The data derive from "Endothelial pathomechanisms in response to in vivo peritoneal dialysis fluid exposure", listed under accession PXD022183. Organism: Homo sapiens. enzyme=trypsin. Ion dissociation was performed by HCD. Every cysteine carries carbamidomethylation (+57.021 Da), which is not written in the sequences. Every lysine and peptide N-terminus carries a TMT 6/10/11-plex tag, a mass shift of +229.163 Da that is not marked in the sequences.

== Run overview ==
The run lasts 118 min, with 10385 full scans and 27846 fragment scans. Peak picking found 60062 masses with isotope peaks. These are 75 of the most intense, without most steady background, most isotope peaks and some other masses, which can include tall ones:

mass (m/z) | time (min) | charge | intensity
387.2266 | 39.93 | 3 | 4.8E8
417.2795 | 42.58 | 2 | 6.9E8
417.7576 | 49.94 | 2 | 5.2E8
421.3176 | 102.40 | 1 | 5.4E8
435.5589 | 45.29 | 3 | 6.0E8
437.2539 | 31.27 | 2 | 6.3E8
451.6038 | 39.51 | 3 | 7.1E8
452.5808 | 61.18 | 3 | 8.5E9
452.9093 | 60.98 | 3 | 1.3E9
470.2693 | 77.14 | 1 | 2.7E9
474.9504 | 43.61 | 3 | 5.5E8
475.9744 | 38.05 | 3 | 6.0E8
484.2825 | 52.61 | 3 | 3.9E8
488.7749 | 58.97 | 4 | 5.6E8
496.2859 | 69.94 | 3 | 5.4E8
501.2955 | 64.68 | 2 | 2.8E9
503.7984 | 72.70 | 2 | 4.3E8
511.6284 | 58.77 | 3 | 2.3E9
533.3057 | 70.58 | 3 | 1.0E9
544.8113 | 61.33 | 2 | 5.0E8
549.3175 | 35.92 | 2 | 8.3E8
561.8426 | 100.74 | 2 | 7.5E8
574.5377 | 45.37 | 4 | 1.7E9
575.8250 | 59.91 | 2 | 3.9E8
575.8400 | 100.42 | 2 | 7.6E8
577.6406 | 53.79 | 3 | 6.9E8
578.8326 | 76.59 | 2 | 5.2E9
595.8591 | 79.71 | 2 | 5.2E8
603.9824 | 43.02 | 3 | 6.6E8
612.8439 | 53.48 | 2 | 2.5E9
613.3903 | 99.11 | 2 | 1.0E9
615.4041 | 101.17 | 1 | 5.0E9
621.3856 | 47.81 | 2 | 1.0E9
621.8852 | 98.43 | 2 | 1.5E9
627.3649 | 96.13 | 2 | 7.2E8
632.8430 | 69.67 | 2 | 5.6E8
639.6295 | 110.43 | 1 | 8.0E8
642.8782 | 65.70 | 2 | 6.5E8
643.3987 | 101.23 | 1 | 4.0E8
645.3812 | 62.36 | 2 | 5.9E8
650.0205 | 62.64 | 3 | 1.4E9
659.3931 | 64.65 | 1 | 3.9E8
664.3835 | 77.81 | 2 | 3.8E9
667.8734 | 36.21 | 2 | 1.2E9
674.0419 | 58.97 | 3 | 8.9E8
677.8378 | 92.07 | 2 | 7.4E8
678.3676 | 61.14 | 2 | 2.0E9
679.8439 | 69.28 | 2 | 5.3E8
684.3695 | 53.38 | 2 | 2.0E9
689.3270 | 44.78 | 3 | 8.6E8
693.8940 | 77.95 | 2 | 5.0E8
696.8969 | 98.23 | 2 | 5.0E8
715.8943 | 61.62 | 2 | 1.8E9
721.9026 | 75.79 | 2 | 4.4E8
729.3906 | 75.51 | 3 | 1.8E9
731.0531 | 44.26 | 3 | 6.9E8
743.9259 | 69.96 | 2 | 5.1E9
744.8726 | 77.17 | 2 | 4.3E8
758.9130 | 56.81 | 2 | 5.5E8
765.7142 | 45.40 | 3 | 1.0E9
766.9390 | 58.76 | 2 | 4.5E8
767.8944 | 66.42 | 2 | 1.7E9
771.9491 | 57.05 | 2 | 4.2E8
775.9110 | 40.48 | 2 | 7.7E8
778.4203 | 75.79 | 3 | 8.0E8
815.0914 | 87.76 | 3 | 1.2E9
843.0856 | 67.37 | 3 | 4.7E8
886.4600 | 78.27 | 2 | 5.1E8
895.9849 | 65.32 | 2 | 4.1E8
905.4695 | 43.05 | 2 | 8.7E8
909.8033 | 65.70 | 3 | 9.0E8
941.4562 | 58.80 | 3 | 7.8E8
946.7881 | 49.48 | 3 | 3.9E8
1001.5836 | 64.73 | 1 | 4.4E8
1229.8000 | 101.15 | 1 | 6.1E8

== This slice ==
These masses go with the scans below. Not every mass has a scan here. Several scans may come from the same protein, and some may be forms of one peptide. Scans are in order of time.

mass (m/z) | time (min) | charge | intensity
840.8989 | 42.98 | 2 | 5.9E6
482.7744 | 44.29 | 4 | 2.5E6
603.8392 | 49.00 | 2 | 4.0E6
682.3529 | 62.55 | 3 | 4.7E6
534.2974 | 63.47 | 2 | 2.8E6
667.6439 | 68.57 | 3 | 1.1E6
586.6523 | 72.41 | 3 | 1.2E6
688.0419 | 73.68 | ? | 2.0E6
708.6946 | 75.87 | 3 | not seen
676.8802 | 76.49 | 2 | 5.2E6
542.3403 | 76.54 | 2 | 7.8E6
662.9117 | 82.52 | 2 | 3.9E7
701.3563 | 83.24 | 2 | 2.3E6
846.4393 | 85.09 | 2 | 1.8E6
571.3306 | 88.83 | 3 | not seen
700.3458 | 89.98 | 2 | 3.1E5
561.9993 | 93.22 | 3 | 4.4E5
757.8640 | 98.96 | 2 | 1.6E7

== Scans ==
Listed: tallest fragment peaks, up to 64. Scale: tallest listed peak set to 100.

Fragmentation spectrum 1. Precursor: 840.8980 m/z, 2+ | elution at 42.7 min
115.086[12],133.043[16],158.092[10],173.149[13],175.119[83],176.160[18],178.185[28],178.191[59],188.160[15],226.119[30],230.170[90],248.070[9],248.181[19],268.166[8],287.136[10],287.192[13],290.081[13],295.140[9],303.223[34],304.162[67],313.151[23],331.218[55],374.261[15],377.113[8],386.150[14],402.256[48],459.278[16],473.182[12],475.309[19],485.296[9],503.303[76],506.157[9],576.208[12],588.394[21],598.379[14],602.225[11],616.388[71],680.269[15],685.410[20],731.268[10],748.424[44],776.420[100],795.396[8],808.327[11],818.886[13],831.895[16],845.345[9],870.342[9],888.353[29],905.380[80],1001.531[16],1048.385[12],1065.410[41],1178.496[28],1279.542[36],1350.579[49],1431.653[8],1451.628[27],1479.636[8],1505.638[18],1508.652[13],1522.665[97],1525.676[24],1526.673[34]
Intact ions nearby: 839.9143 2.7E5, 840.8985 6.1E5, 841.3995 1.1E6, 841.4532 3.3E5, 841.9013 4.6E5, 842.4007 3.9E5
Assignments: 133.04 -> imm(C(cam)), 158.09 -> y1-NH3, 175.12 -> y1, 226.12 -> internal PQ, 230.17 -> whole tag, 248.07 -> internal SC, 287.14 -> y2-NH3, 290.08 -> internal CE, 295.14 -> internal PQS-H2O, 303.22 -> a1, 304.16 -> y2, 313.15 -> internal PQS, 331.22 -> b1, 374.26 -> a2, 377.11 -> internal SCE, 386.15 -> internal CPQ, 402.26 -> b2, 473.18 -> internal CPQS, 475.31 -> a3, 485.30 -> b3-H2O, 503.30 -> b3, 506.16 -> internal SCEE, 576.21 -> y4-NH3, 588.39 -> a4, 598.38 -> b4-H2O, 602.23 -> internal PQSCE, 616.39 -> b4, 680.27 -> y5, 731.27 -> internal PQSCEE, 748.42 -> a5, 776.42 -> b5, 808.33 -> y6, 831.90 -> precursor-H2O²⁺, 888.35 -> y7-NH3, 905.38 -> y7, 1001.53 -> b7, 1048.39 -> y8-NH3, 1065.41 -> y8, 1178.50 -> y9, 1279.54 -> y10, 1350.58 -> y11
Putative IDs:
* TATLCPQSCEER | 99%
Source protein: von Willebrand factor (VWF, P04275)

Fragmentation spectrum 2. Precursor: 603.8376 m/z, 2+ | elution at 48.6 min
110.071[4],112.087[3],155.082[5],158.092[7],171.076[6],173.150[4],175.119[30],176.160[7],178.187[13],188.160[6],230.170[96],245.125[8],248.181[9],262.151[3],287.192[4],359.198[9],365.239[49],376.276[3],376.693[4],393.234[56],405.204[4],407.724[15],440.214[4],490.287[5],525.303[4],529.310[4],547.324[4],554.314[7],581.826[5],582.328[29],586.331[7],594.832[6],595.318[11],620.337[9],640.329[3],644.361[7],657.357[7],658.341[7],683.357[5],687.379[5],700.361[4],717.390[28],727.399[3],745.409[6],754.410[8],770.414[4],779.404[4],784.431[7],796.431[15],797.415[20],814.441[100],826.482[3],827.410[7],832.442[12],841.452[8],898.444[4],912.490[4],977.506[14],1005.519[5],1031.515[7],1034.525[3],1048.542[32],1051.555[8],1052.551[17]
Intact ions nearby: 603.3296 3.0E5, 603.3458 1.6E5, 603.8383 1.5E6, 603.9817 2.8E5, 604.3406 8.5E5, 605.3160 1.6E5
Assignments: 112.09 -> imm(R-NH3), 155.08 -> internal PG, 158.09 -> y1-NH3, 175.12 -> y1, 230.17 -> whole tag, 245.13 -> y2-NH3, 262.15 -> y2, 359.20 -> y7²⁺, 365.24 -> a1, 393.23 -> b1, 407.72 -> y8²⁺, 440.21 -> internal PPGTS, 490.29 -> b2, 594.83 -> precursor-H2O²⁺, 620.34 -> y6, 644.36 -> b4, 700.36 -> y7-NH3, 717.39 -> y7, 727.40 -> b5-H2O, 745.41 -> b5, 796.43 -> y8-H2O, 797.42 -> y8-NH3, 814.44 -> y8, 832.44 -> b6
Putative IDs:
* YPPGTSLSR | 99%
Source protein: von Willebrand factor (VWF, P04275)

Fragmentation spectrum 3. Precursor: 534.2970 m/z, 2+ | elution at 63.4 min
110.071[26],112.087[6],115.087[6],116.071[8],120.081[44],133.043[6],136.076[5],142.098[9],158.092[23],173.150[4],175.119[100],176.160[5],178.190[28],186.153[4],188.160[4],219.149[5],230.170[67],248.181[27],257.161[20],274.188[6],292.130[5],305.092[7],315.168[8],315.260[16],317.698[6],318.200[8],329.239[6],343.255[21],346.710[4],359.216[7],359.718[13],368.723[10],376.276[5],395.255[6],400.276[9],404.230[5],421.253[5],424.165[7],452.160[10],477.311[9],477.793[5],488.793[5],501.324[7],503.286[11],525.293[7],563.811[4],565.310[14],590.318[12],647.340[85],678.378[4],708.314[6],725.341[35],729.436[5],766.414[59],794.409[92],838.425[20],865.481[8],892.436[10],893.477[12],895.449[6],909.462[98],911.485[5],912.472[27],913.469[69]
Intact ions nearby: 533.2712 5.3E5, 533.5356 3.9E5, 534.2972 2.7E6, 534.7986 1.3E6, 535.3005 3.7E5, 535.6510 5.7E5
Assignments: 112.09 -> imm(R-NH3), 120.08 -> imm(F), 133.04 -> imm(C(cam)), 158.09 -> y1-NH3, 175.12 -> y1, 230.17 -> whole tag, 257.16 -> y2-NH3, 274.19 -> y2, 292.13 -> internal SGF, 305.09 -> internal CSG, 315.26 -> a1, 343.26 -> b1, 404.23 -> y3-NH3, 421.25 -> y3, 452.16 -> internal CSGF, 503.29 -> b2, 525.29 -> precursor-H2O²⁺, 565.31 -> y5, 590.32 -> b3, 647.34 -> b4, 708.31 -> y6-NH3, 725.34 -> y6, 766.41 -> a5, 794.41 -> b5, 865.48 -> a6, 893.48 -> b6
Putative IDs:
* LCSGFVR | 99%
Source protein: von Willebrand factor (VWF, P04275)

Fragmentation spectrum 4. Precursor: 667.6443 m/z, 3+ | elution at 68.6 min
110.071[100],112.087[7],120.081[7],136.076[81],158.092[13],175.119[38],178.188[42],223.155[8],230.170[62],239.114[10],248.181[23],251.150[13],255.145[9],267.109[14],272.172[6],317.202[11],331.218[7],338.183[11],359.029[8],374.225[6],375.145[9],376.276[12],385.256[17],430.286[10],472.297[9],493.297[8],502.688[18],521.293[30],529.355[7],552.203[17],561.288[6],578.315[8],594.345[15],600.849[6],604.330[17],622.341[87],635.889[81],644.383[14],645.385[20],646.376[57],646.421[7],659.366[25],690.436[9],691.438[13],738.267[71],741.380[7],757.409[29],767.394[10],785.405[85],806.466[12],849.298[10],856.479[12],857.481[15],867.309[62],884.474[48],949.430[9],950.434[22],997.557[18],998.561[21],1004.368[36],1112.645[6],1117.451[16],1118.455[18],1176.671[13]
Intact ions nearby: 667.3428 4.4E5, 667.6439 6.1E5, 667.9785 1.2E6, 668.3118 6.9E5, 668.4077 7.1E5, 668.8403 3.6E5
Assignments: 110.07 -> imm(H), 112.09 -> imm(R-NH3), 120.08 -> imm(F), 136.08 -> imm(Y), 158.09 -> y1-NH3, 175.12 -> y1, 223.16 -> internal LH-CO, 230.17 -> whole tag, 239.11 -> internal HE-CO, 251.15 -> internal LH, 267.11 -> internal HE, 317.20 -> b1, 374.23 -> b2, 375.15 -> y3-NH3, 493.30 -> a3, 502.69 -> y8²⁺, 521.29 -> b3, 552.20 -> y4, 594.35 -> a4, 604.33 -> b4-H2O, 622.34 -> b4, 738.27 -> y6, 757.41 -> a5, 767.39 -> b5-H2O, 785.41 -> b5, 849.30 -> y7-H2O, 856.48 -> a6, 867.31 -> y7, 884.47 -> b6, 997.56 -> b7, 998.56 -> b7 M+1, 1004.37 -> y8, 1117.45 -> y9, 1118.46 -> y9 M+1
Putative IDs:
* SGFTYVLHEGECCGR | 99%
Source protein: von Willebrand factor (VWF, P04275)

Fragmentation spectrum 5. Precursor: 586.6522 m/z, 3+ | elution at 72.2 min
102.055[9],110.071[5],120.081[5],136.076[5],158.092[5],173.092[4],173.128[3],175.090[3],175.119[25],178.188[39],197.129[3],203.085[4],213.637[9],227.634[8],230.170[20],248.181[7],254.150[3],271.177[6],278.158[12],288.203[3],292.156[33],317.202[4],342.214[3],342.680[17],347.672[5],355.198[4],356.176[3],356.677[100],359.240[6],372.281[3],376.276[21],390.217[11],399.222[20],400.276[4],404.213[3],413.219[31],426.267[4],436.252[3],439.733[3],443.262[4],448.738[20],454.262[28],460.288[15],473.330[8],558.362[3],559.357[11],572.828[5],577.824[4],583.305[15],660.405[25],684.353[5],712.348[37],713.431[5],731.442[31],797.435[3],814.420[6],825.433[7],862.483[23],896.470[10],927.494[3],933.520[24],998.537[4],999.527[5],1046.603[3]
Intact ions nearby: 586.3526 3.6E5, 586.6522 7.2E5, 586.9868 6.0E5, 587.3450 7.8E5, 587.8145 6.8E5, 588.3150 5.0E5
Assignments: 102.06 -> imm(E), 110.07 -> imm(H), 158.09 -> y1-NH3, 173.09 -> internal AT, 175.09 -> internal AM-CO, 175.12 -> y1, 203.09 -> internal AM, 227.63 -> b2²⁺, 230.17 -> whole tag, 271.18 -> y2-NH3, 288.20 -> y2, 292.16 -> b3²⁺, 317.20 -> b1, 342.21 -> y3-NH3, 347.67 -> b4-H2O²⁺, 356.68 -> b4²⁺, 359.24 -> y3, 404.21 -> b5-H2O²⁺, 413.22 -> b5²⁺, 426.27 -> a2, 436.25 -> b2-H2O, 439.73 -> b6-H2O²⁺, 443.26 -> y4-NH3, 448.74 -> b6²⁺, 454.26 -> b2, 460.29 -> y4, 559.36 -> y5, 583.31 -> b3, 660.41 -> y6, 684.35 -> a4, 712.35 -> b4, 713.43 -> y7-H2O, 731.44 -> y7, 797.44 -> a5, 825.43 -> b5, 862.48 -> y8, 896.47 -> b6, 933.52 -> y9, 1046.60 -> y10
Putative IDs:
* SHEEIAMATVTALR | 99%
Source protein: Fructose-bisphosphate aldolase A (ALDOA, P04075)

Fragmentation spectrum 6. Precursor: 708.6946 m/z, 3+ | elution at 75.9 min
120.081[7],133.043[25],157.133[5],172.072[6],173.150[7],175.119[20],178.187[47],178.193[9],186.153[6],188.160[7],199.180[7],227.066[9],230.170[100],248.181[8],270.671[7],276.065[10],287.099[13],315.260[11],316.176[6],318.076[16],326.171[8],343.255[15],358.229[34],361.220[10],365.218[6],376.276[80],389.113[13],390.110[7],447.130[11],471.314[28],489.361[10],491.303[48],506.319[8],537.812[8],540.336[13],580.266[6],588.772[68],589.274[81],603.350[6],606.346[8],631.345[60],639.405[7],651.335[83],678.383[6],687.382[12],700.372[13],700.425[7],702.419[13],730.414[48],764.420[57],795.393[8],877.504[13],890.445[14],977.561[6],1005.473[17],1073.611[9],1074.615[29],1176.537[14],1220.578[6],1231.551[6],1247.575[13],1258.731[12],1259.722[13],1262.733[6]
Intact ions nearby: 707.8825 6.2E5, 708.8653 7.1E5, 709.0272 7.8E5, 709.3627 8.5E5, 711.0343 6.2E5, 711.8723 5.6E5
Assignments: 133.04 -> imm(C(cam)), 172.07 -> internal NG, 230.17 -> whole tag, 276.07 -> internal CD, 287.10 -> internal DNG, 326.17 -> y3²⁺, 358.23 -> b1, 376.28 -> y1, 390.11 -> internal CDN, 447.13 -> internal CDNG, 471.31 -> b2, 491.30 -> y2, 603.35 -> a3, 631.35 -> b3, 651.34 -> y3, 702.42 -> a4, 730.41 -> b4, 764.42 -> y4, 877.50 -> y5, 890.45 -> b5, 1005.47 -> b6, 1176.54 -> b8, 1247.58 -> b9
Putative IDs:
* QICVCDNGAILCDK | 99%
Source protein: Collagen alpha-2(V) chain (COL5A2, P05997)

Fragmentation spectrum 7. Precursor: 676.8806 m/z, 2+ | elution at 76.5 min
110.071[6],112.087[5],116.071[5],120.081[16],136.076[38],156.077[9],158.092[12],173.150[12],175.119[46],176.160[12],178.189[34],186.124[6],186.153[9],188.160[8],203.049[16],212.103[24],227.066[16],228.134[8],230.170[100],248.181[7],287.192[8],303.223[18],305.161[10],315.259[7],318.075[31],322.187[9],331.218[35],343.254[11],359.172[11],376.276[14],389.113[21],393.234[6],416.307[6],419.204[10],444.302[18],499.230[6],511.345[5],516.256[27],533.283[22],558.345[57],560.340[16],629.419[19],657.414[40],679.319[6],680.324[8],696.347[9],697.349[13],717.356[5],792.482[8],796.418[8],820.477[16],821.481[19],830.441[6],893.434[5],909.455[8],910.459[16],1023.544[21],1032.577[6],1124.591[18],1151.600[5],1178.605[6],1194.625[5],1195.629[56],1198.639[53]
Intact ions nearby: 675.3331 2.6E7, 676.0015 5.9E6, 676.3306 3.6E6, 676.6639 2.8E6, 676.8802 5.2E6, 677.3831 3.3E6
Assignments: 112.09 -> imm(R-NH3), 120.08 -> imm(F), 136.08 -> imm(Y), 158.09 -> y1-NH3, 175.12 -> y1, 230.17 -> whole tag, 303.22 -> a1, 305.16 -> y2-NH3, 322.19 -> y2, 331.22 -> b1, 359.17 -> internal PNF, 416.31 -> a2, 419.20 -> y3-NH3, 444.30 -> b2, 516.26 -> y4-NH3, 533.28 -> y4, 558.35 -> b3, 629.42 -> a4, 657.41 -> b4, 679.32 -> y5-NH3, 696.35 -> y5, 792.48 -> a5, 820.48 -> b5, 909.46 -> y7
Putative IDs:
* TINVYPNFR | 99%
Source protein: NADH dehydrogenase [ubiquinone] 1 beta subcomplex subunit 4 (NDUFB4, O95168)

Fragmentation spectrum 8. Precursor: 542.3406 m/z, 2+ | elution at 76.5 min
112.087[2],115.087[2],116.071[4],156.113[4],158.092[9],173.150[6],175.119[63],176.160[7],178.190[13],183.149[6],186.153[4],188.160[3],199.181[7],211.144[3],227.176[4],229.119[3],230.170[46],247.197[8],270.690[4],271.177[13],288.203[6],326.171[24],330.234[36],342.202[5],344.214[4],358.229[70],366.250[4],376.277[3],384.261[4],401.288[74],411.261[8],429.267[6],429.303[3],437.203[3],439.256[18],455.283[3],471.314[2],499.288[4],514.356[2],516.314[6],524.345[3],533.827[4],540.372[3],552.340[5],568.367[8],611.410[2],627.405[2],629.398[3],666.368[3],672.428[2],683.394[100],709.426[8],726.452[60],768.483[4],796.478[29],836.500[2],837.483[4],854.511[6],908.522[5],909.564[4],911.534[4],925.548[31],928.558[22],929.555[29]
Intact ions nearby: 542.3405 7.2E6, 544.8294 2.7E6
Assignments: 112.09 -> imm(R-NH3), 158.09 -> y1-NH3, 175.12 -> y1, 183.15 -> internal PL-CO, 199.18 -> internal LI-CO, 211.14 -> internal PL, 227.18 -> internal LI, 229.12 -> internal LD, 230.17 -> whole tag, 271.18 -> y2-NH3, 288.20 -> y2, 326.17 -> internal PLD, 330.23 -> a1, 342.20 -> internal LDL, 358.23 -> b1, 384.26 -> y3-NH3, 401.29 -> y3, 439.26 -> internal PLDL, 455.28 -> b2, 499.29 -> y4-NH3, 516.31 -> y4, 533.83 -> precursor-NH3²⁺, 540.37 -> a3, 552.34 -> internal PLDLI, 568.37 -> b3, 629.40 -> y5, 666.37 -> b4-NH3, 683.39 -> b4, 709.43 -> y6-NH3, 726.45 -> y6, 768.48 -> a5, 796.48 -> b5, 909.56 -> b6
Putative IDs:
* QPLDLIR | 95%
Source protein: Anoctamin-6 (ANO6, Q4KMQ2) (or a close relative)

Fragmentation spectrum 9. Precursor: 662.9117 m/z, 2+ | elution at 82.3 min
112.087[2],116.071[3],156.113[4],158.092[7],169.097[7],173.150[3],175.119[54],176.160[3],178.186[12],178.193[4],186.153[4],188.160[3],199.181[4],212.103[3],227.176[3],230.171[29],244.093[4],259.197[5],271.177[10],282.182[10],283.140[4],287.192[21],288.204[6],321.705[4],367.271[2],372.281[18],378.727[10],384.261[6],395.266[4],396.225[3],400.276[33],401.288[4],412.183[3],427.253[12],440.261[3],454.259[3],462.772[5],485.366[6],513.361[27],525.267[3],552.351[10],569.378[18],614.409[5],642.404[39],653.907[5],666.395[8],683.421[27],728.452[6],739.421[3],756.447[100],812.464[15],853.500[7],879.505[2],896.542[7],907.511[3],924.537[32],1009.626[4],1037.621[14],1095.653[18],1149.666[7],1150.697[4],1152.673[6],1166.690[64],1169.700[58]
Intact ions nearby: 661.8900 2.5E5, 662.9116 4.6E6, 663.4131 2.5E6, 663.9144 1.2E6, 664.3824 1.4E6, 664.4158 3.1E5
Assignments: 112.09 -> imm(R-NH3), 158.09 -> y1-NH3, 169.10 -> internal PA, 175.12 -> y1, 199.18 -> internal LI-CO, 212.10 -> internal NP, 227.18 -> internal LI, 230.17 -> whole tag, 244.09 -> internal EN, 259.20 -> a1, 271.18 -> y2-NH3, 282.18 -> internal PAL, 283.14 -> internal NPA, 287.19 -> b1, 288.20 -> y2, 372.28 -> a2, 384.26 -> y3-NH3, 395.27 -> internal PALL, 396.23 -> internal NPAL, 400.28 -> b2, 401.29 -> y3, 412.18 -> internal ENPA, 485.37 -> a3, 513.36 -> b3, 552.35 -> y5-NH3, 569.38 -> y5, 614.41 -> a4, 642.40 -> b4, 653.91 -> precursor-H2O²⁺, 666.40 -> y6-NH3, 683.42 -> y6, 728.45 -> a5, 739.42 -> b5-NH3, 756.45 -> b5, 812.46 -> y7, 853.50 -> b6, 896.54 -> a7, 907.51 -> b7-NH3, 924.54 -> b7, 1009.63 -> a8, 1037.62 -> b8, 1150.70 -> b9
Putative IDs:
* GLIENPALLR | 99%
Source protein: NADH dehydrogenase [ubiquinone] 1 beta subcomplex subunit 4 (NDUFB4, O95168)

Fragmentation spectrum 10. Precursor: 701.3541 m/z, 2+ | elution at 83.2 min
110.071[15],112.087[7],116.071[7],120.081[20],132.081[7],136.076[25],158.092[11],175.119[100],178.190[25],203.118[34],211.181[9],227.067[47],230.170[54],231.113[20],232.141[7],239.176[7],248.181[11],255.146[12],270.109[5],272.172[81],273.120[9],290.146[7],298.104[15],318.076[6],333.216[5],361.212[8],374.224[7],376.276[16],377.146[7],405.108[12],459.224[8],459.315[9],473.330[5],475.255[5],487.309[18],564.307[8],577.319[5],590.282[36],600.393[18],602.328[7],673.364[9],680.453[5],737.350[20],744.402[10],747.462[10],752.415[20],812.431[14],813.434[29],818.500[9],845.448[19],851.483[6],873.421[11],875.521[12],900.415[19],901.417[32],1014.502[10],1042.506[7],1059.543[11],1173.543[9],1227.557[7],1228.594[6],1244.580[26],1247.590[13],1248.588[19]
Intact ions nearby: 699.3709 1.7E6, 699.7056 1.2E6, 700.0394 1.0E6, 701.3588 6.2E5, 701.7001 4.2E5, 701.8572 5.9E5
Assignments: 112.09 -> imm(R-NH3), 120.08 -> imm(F), 136.08 -> imm(Y), 158.09 -> y1-NH3, 175.12 -> y1, 230.17 -> whole tag, 273.12 -> y2-NH3, 290.15 -> y2, 333.22 -> a1, 361.21 -> b1, 377.15 -> internal NDF, 475.26 -> b2, 590.28 -> b3, 737.35 -> b4, 812.43 -> y6, 900.42 -> b5
Putative IDs:
* MNDFYIVDR | 99%
Source protein: Anoctamin-6 (ANO6, Q4KMQ2)

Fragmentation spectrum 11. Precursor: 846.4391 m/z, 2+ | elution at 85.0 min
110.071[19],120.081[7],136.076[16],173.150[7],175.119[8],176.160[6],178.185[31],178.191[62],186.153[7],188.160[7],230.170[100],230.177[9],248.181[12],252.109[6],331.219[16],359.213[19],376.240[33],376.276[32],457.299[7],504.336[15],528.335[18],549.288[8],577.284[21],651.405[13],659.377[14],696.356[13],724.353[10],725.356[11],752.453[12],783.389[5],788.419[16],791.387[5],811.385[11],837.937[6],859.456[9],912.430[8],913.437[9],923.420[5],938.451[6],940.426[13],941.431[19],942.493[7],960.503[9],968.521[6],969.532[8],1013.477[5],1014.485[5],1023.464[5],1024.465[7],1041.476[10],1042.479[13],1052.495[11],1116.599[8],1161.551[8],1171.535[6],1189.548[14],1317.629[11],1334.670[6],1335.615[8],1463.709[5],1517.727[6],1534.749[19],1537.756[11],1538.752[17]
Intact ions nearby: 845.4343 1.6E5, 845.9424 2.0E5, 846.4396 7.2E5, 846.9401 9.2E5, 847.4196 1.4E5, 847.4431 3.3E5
Assignments: 120.08 -> imm(F), 230.17 -> whole tag, 331.22 -> a1, 359.21 -> b1, 376.28 -> y1, 504.34 -> y2, 549.29 -> a2, 577.28 -> b2, 651.41 -> y3, 696.36 -> a3, 724.35 -> b3, 752.45 -> y4, 783.39 -> a4, 811.39 -> b4, 912.43 -> a5, 913.44 -> a5 M+1, 940.43 -> b5, 968.52 -> y6, 1013.48 -> a6, 1014.49 -> a6 M+1, 1023.46 -> b6-H2O, 1041.48 -> b6
Putative IDs:
* EW(+31.99)FSETFQK | 90%
Source protein: Apolipoprotein C-I (APOC1, P02654)

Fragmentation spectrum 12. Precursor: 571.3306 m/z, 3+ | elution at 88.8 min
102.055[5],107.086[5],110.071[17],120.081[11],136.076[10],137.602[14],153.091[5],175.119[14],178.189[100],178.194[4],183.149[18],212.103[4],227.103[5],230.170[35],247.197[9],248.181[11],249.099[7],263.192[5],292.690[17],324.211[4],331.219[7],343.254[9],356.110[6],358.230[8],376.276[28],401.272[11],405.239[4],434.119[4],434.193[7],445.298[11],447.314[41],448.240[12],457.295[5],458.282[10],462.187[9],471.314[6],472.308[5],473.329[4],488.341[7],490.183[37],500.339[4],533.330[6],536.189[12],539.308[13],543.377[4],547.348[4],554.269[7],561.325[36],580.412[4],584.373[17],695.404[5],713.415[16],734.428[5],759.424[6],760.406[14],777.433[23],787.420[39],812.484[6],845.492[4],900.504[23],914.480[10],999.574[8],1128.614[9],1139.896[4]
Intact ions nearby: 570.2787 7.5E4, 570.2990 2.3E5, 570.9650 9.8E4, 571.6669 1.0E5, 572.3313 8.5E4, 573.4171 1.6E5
Assignments: 102.06 -> imm(E), 110.07 -> imm(H), 230.17 -> whole tag, 292.69 -> y3²⁺, 376.28 -> y1, 447.31 -> y2, 448.24 -> b1, 533.33 -> a2, 561.33 -> b2, 584.37 -> y3, 695.40 -> y4-H2O, 713.42 -> y4, 759.42 -> a4, 787.42 -> b4, 812.48 -> y5, 900.50 -> b5, 999.57 -> b6, 1128.61 -> b7
Putative IDs:
* W(+31.99)LPELVEHAK | 90%
Source protein: Methylmalonate-semialdehyde/malonate-semialdehyde dehydrogenase [acylating], mitochondrial (ALDH6A1, Q02252)

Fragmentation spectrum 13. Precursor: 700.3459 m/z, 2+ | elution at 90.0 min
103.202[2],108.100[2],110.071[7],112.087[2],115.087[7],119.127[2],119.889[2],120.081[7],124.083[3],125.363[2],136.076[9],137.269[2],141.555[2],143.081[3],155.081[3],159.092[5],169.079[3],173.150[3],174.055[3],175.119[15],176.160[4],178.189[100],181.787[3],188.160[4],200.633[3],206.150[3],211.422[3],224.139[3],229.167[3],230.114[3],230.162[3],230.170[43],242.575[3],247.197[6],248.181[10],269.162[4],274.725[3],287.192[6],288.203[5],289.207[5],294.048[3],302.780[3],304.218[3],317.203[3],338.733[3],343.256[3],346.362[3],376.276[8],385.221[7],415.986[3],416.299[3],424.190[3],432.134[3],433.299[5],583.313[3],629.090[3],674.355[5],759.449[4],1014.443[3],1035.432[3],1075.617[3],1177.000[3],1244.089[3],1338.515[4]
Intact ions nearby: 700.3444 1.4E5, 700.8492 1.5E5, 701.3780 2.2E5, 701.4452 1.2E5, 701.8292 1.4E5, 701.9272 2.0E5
Assignments: none
Putative IDs: not identified

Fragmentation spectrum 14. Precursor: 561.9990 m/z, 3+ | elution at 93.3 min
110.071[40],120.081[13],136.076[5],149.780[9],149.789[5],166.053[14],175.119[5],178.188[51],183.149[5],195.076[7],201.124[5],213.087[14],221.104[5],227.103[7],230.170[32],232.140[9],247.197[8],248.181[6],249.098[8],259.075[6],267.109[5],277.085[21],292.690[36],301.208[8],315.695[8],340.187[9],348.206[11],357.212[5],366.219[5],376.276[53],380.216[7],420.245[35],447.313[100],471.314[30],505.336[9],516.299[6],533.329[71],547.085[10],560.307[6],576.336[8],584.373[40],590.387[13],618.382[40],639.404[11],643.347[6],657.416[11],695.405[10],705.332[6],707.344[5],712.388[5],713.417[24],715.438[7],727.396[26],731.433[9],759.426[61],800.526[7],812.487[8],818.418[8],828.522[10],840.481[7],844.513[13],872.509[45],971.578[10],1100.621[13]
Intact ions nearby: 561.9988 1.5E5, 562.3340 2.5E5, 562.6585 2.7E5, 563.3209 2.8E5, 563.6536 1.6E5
Relative to scan 12, this peptide measures about 27.99 Da lighter. The peaks in common include scan 12's y1, y2, y3, y3²⁺, y4 and y5. Moved by the same mass: scan 12's b1 to 420.25, b2 to 533.33, b4 to 759.43, b5 to 872.51, b6 to 971.58.
Assignments: 110.07 -> imm(H), 227.10 -> internal PE, 230.17 -> whole tag, 249.10 -> internal EH-H2O, 267.11 -> internal EH, 292.69 -> y3²⁺, 340.19 -> internal LPE, 348.21 -> y4-H2O²⁺, 357.21 -> y4²⁺, 376.28 -> y1, 420.25 -> b1, 447.31 -> y2, 505.34 -> a2, 533.33 -> b2, 576.34 -> y8²⁺, 584.37 -> y3, 695.41 -> y4-H2O, 713.42 -> y4, 731.43 -> a4, 759.43 -> b4, 812.49 -> y5, 844.51 -> a5, 872.51 -> b5, 971.58 -> b6, 1100.62 -> b7
Putative IDs:
* W(+3.99)LPELVEHAK | 90%
Source protein: Methylmalonate-semialdehyde/malonate-semialdehyde dehydrogenase [acylating], mitochondrial (ALDH6A1, Q02252)

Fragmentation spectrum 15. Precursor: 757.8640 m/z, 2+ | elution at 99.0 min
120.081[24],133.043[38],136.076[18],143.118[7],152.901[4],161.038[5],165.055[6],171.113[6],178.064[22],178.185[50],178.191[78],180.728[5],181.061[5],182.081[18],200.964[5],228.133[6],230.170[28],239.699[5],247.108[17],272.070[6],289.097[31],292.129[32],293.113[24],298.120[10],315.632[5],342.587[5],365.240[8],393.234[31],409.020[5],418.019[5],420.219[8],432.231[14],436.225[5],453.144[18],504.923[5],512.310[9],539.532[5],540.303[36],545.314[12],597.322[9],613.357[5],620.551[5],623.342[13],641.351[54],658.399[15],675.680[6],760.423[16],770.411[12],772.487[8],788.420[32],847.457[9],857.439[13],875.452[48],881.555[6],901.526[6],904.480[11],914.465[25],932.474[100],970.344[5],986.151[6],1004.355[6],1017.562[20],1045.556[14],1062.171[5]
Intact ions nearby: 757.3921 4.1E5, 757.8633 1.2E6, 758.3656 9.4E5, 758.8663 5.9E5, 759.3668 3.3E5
Assignments: 120.08 -> imm(F), 133.04 -> imm(C(cam)), 136.08 -> imm(Y), 143.12 -> internal GI-CO, 171.11 -> internal GI, 182.08 -> y1, 230.17 -> whole tag, 289.10 -> internal CQ, 292.13 -> y2-H2O, 293.11 -> y2-NH3, 365.24 -> a1, 393.23 -> b1, 453.14 -> y3-NH3, 512.31 -> a2, 540.30 -> b2, 613.36 -> a3, 623.34 -> b3-H2O, 641.35 -> b3, 760.42 -> a4, 770.41 -> b4-H2O, 788.42 -> b4, 847.46 -> a5, 857.44 -> b5-H2O, 875.45 -> b5, 904.48 -> a6, 914.47 -> b6-H2O, 932.47 -> b6, 1017.56 -> a7, 1045.56 -> b7
Putative IDs:
* YFTFSGICQY | 99%
Source protein: von Willebrand factor (VWF, P04275)

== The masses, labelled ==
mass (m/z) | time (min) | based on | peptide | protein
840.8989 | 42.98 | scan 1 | TATLCPQSCEER | VWF
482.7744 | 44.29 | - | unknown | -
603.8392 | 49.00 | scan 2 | YPPGTSLSR | VWF
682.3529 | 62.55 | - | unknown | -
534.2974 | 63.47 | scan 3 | LCSGFVR | VWF
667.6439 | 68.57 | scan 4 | SGFTYVLHEGECCGR | VWF
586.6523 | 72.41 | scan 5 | SHEEIAMATVTALR | ALDOA
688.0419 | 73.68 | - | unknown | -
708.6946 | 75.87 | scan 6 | QICVCDNGAILCDK | COL5A2
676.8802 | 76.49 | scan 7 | TINVYPNFR | NDUFB4
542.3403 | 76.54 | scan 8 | QPLDLIR | ANO6 (or a close relative)
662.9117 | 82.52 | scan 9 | GLIENPALLR | NDUFB4
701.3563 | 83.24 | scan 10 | MNDFYIVDR | ANO6
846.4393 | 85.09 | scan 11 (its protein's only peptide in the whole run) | EW(+31.99)FSETFQK | APOC1 (rests on one peptide)
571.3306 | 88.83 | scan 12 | W(+31.99)LPELVEHAK | ALDH6A1
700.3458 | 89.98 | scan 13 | unknown | -
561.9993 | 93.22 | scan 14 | W(+3.99)LPELVEHAK | ALDH6A1
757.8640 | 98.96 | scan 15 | YFTFSGICQY | VWF

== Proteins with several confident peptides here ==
- Scans 1, 2, 3, 4 and 15: 5 peptides of von Willebrand factor (VWF, P04275). These scans cover residues 357-365, 403-412, 1122-1133, 1871-1877 and 2479-2493 of its 2813 residues.
- Scans 7 and 9: 2 peptides of NADH dehydrogenase [ubiquinone] 1 beta subcomplex subunit 4 (NDUFB4, O95168). These scans cover residues 58-67 and 73-81 of its 129 residues.
- Scans 8 and 10: 2 peptides of Anoctamin-6 (ANO6, Q4KMQ2). These scans cover residues 191-199 and 282-288 of its 910 residues. 1 of the peptides could also come from a close relative.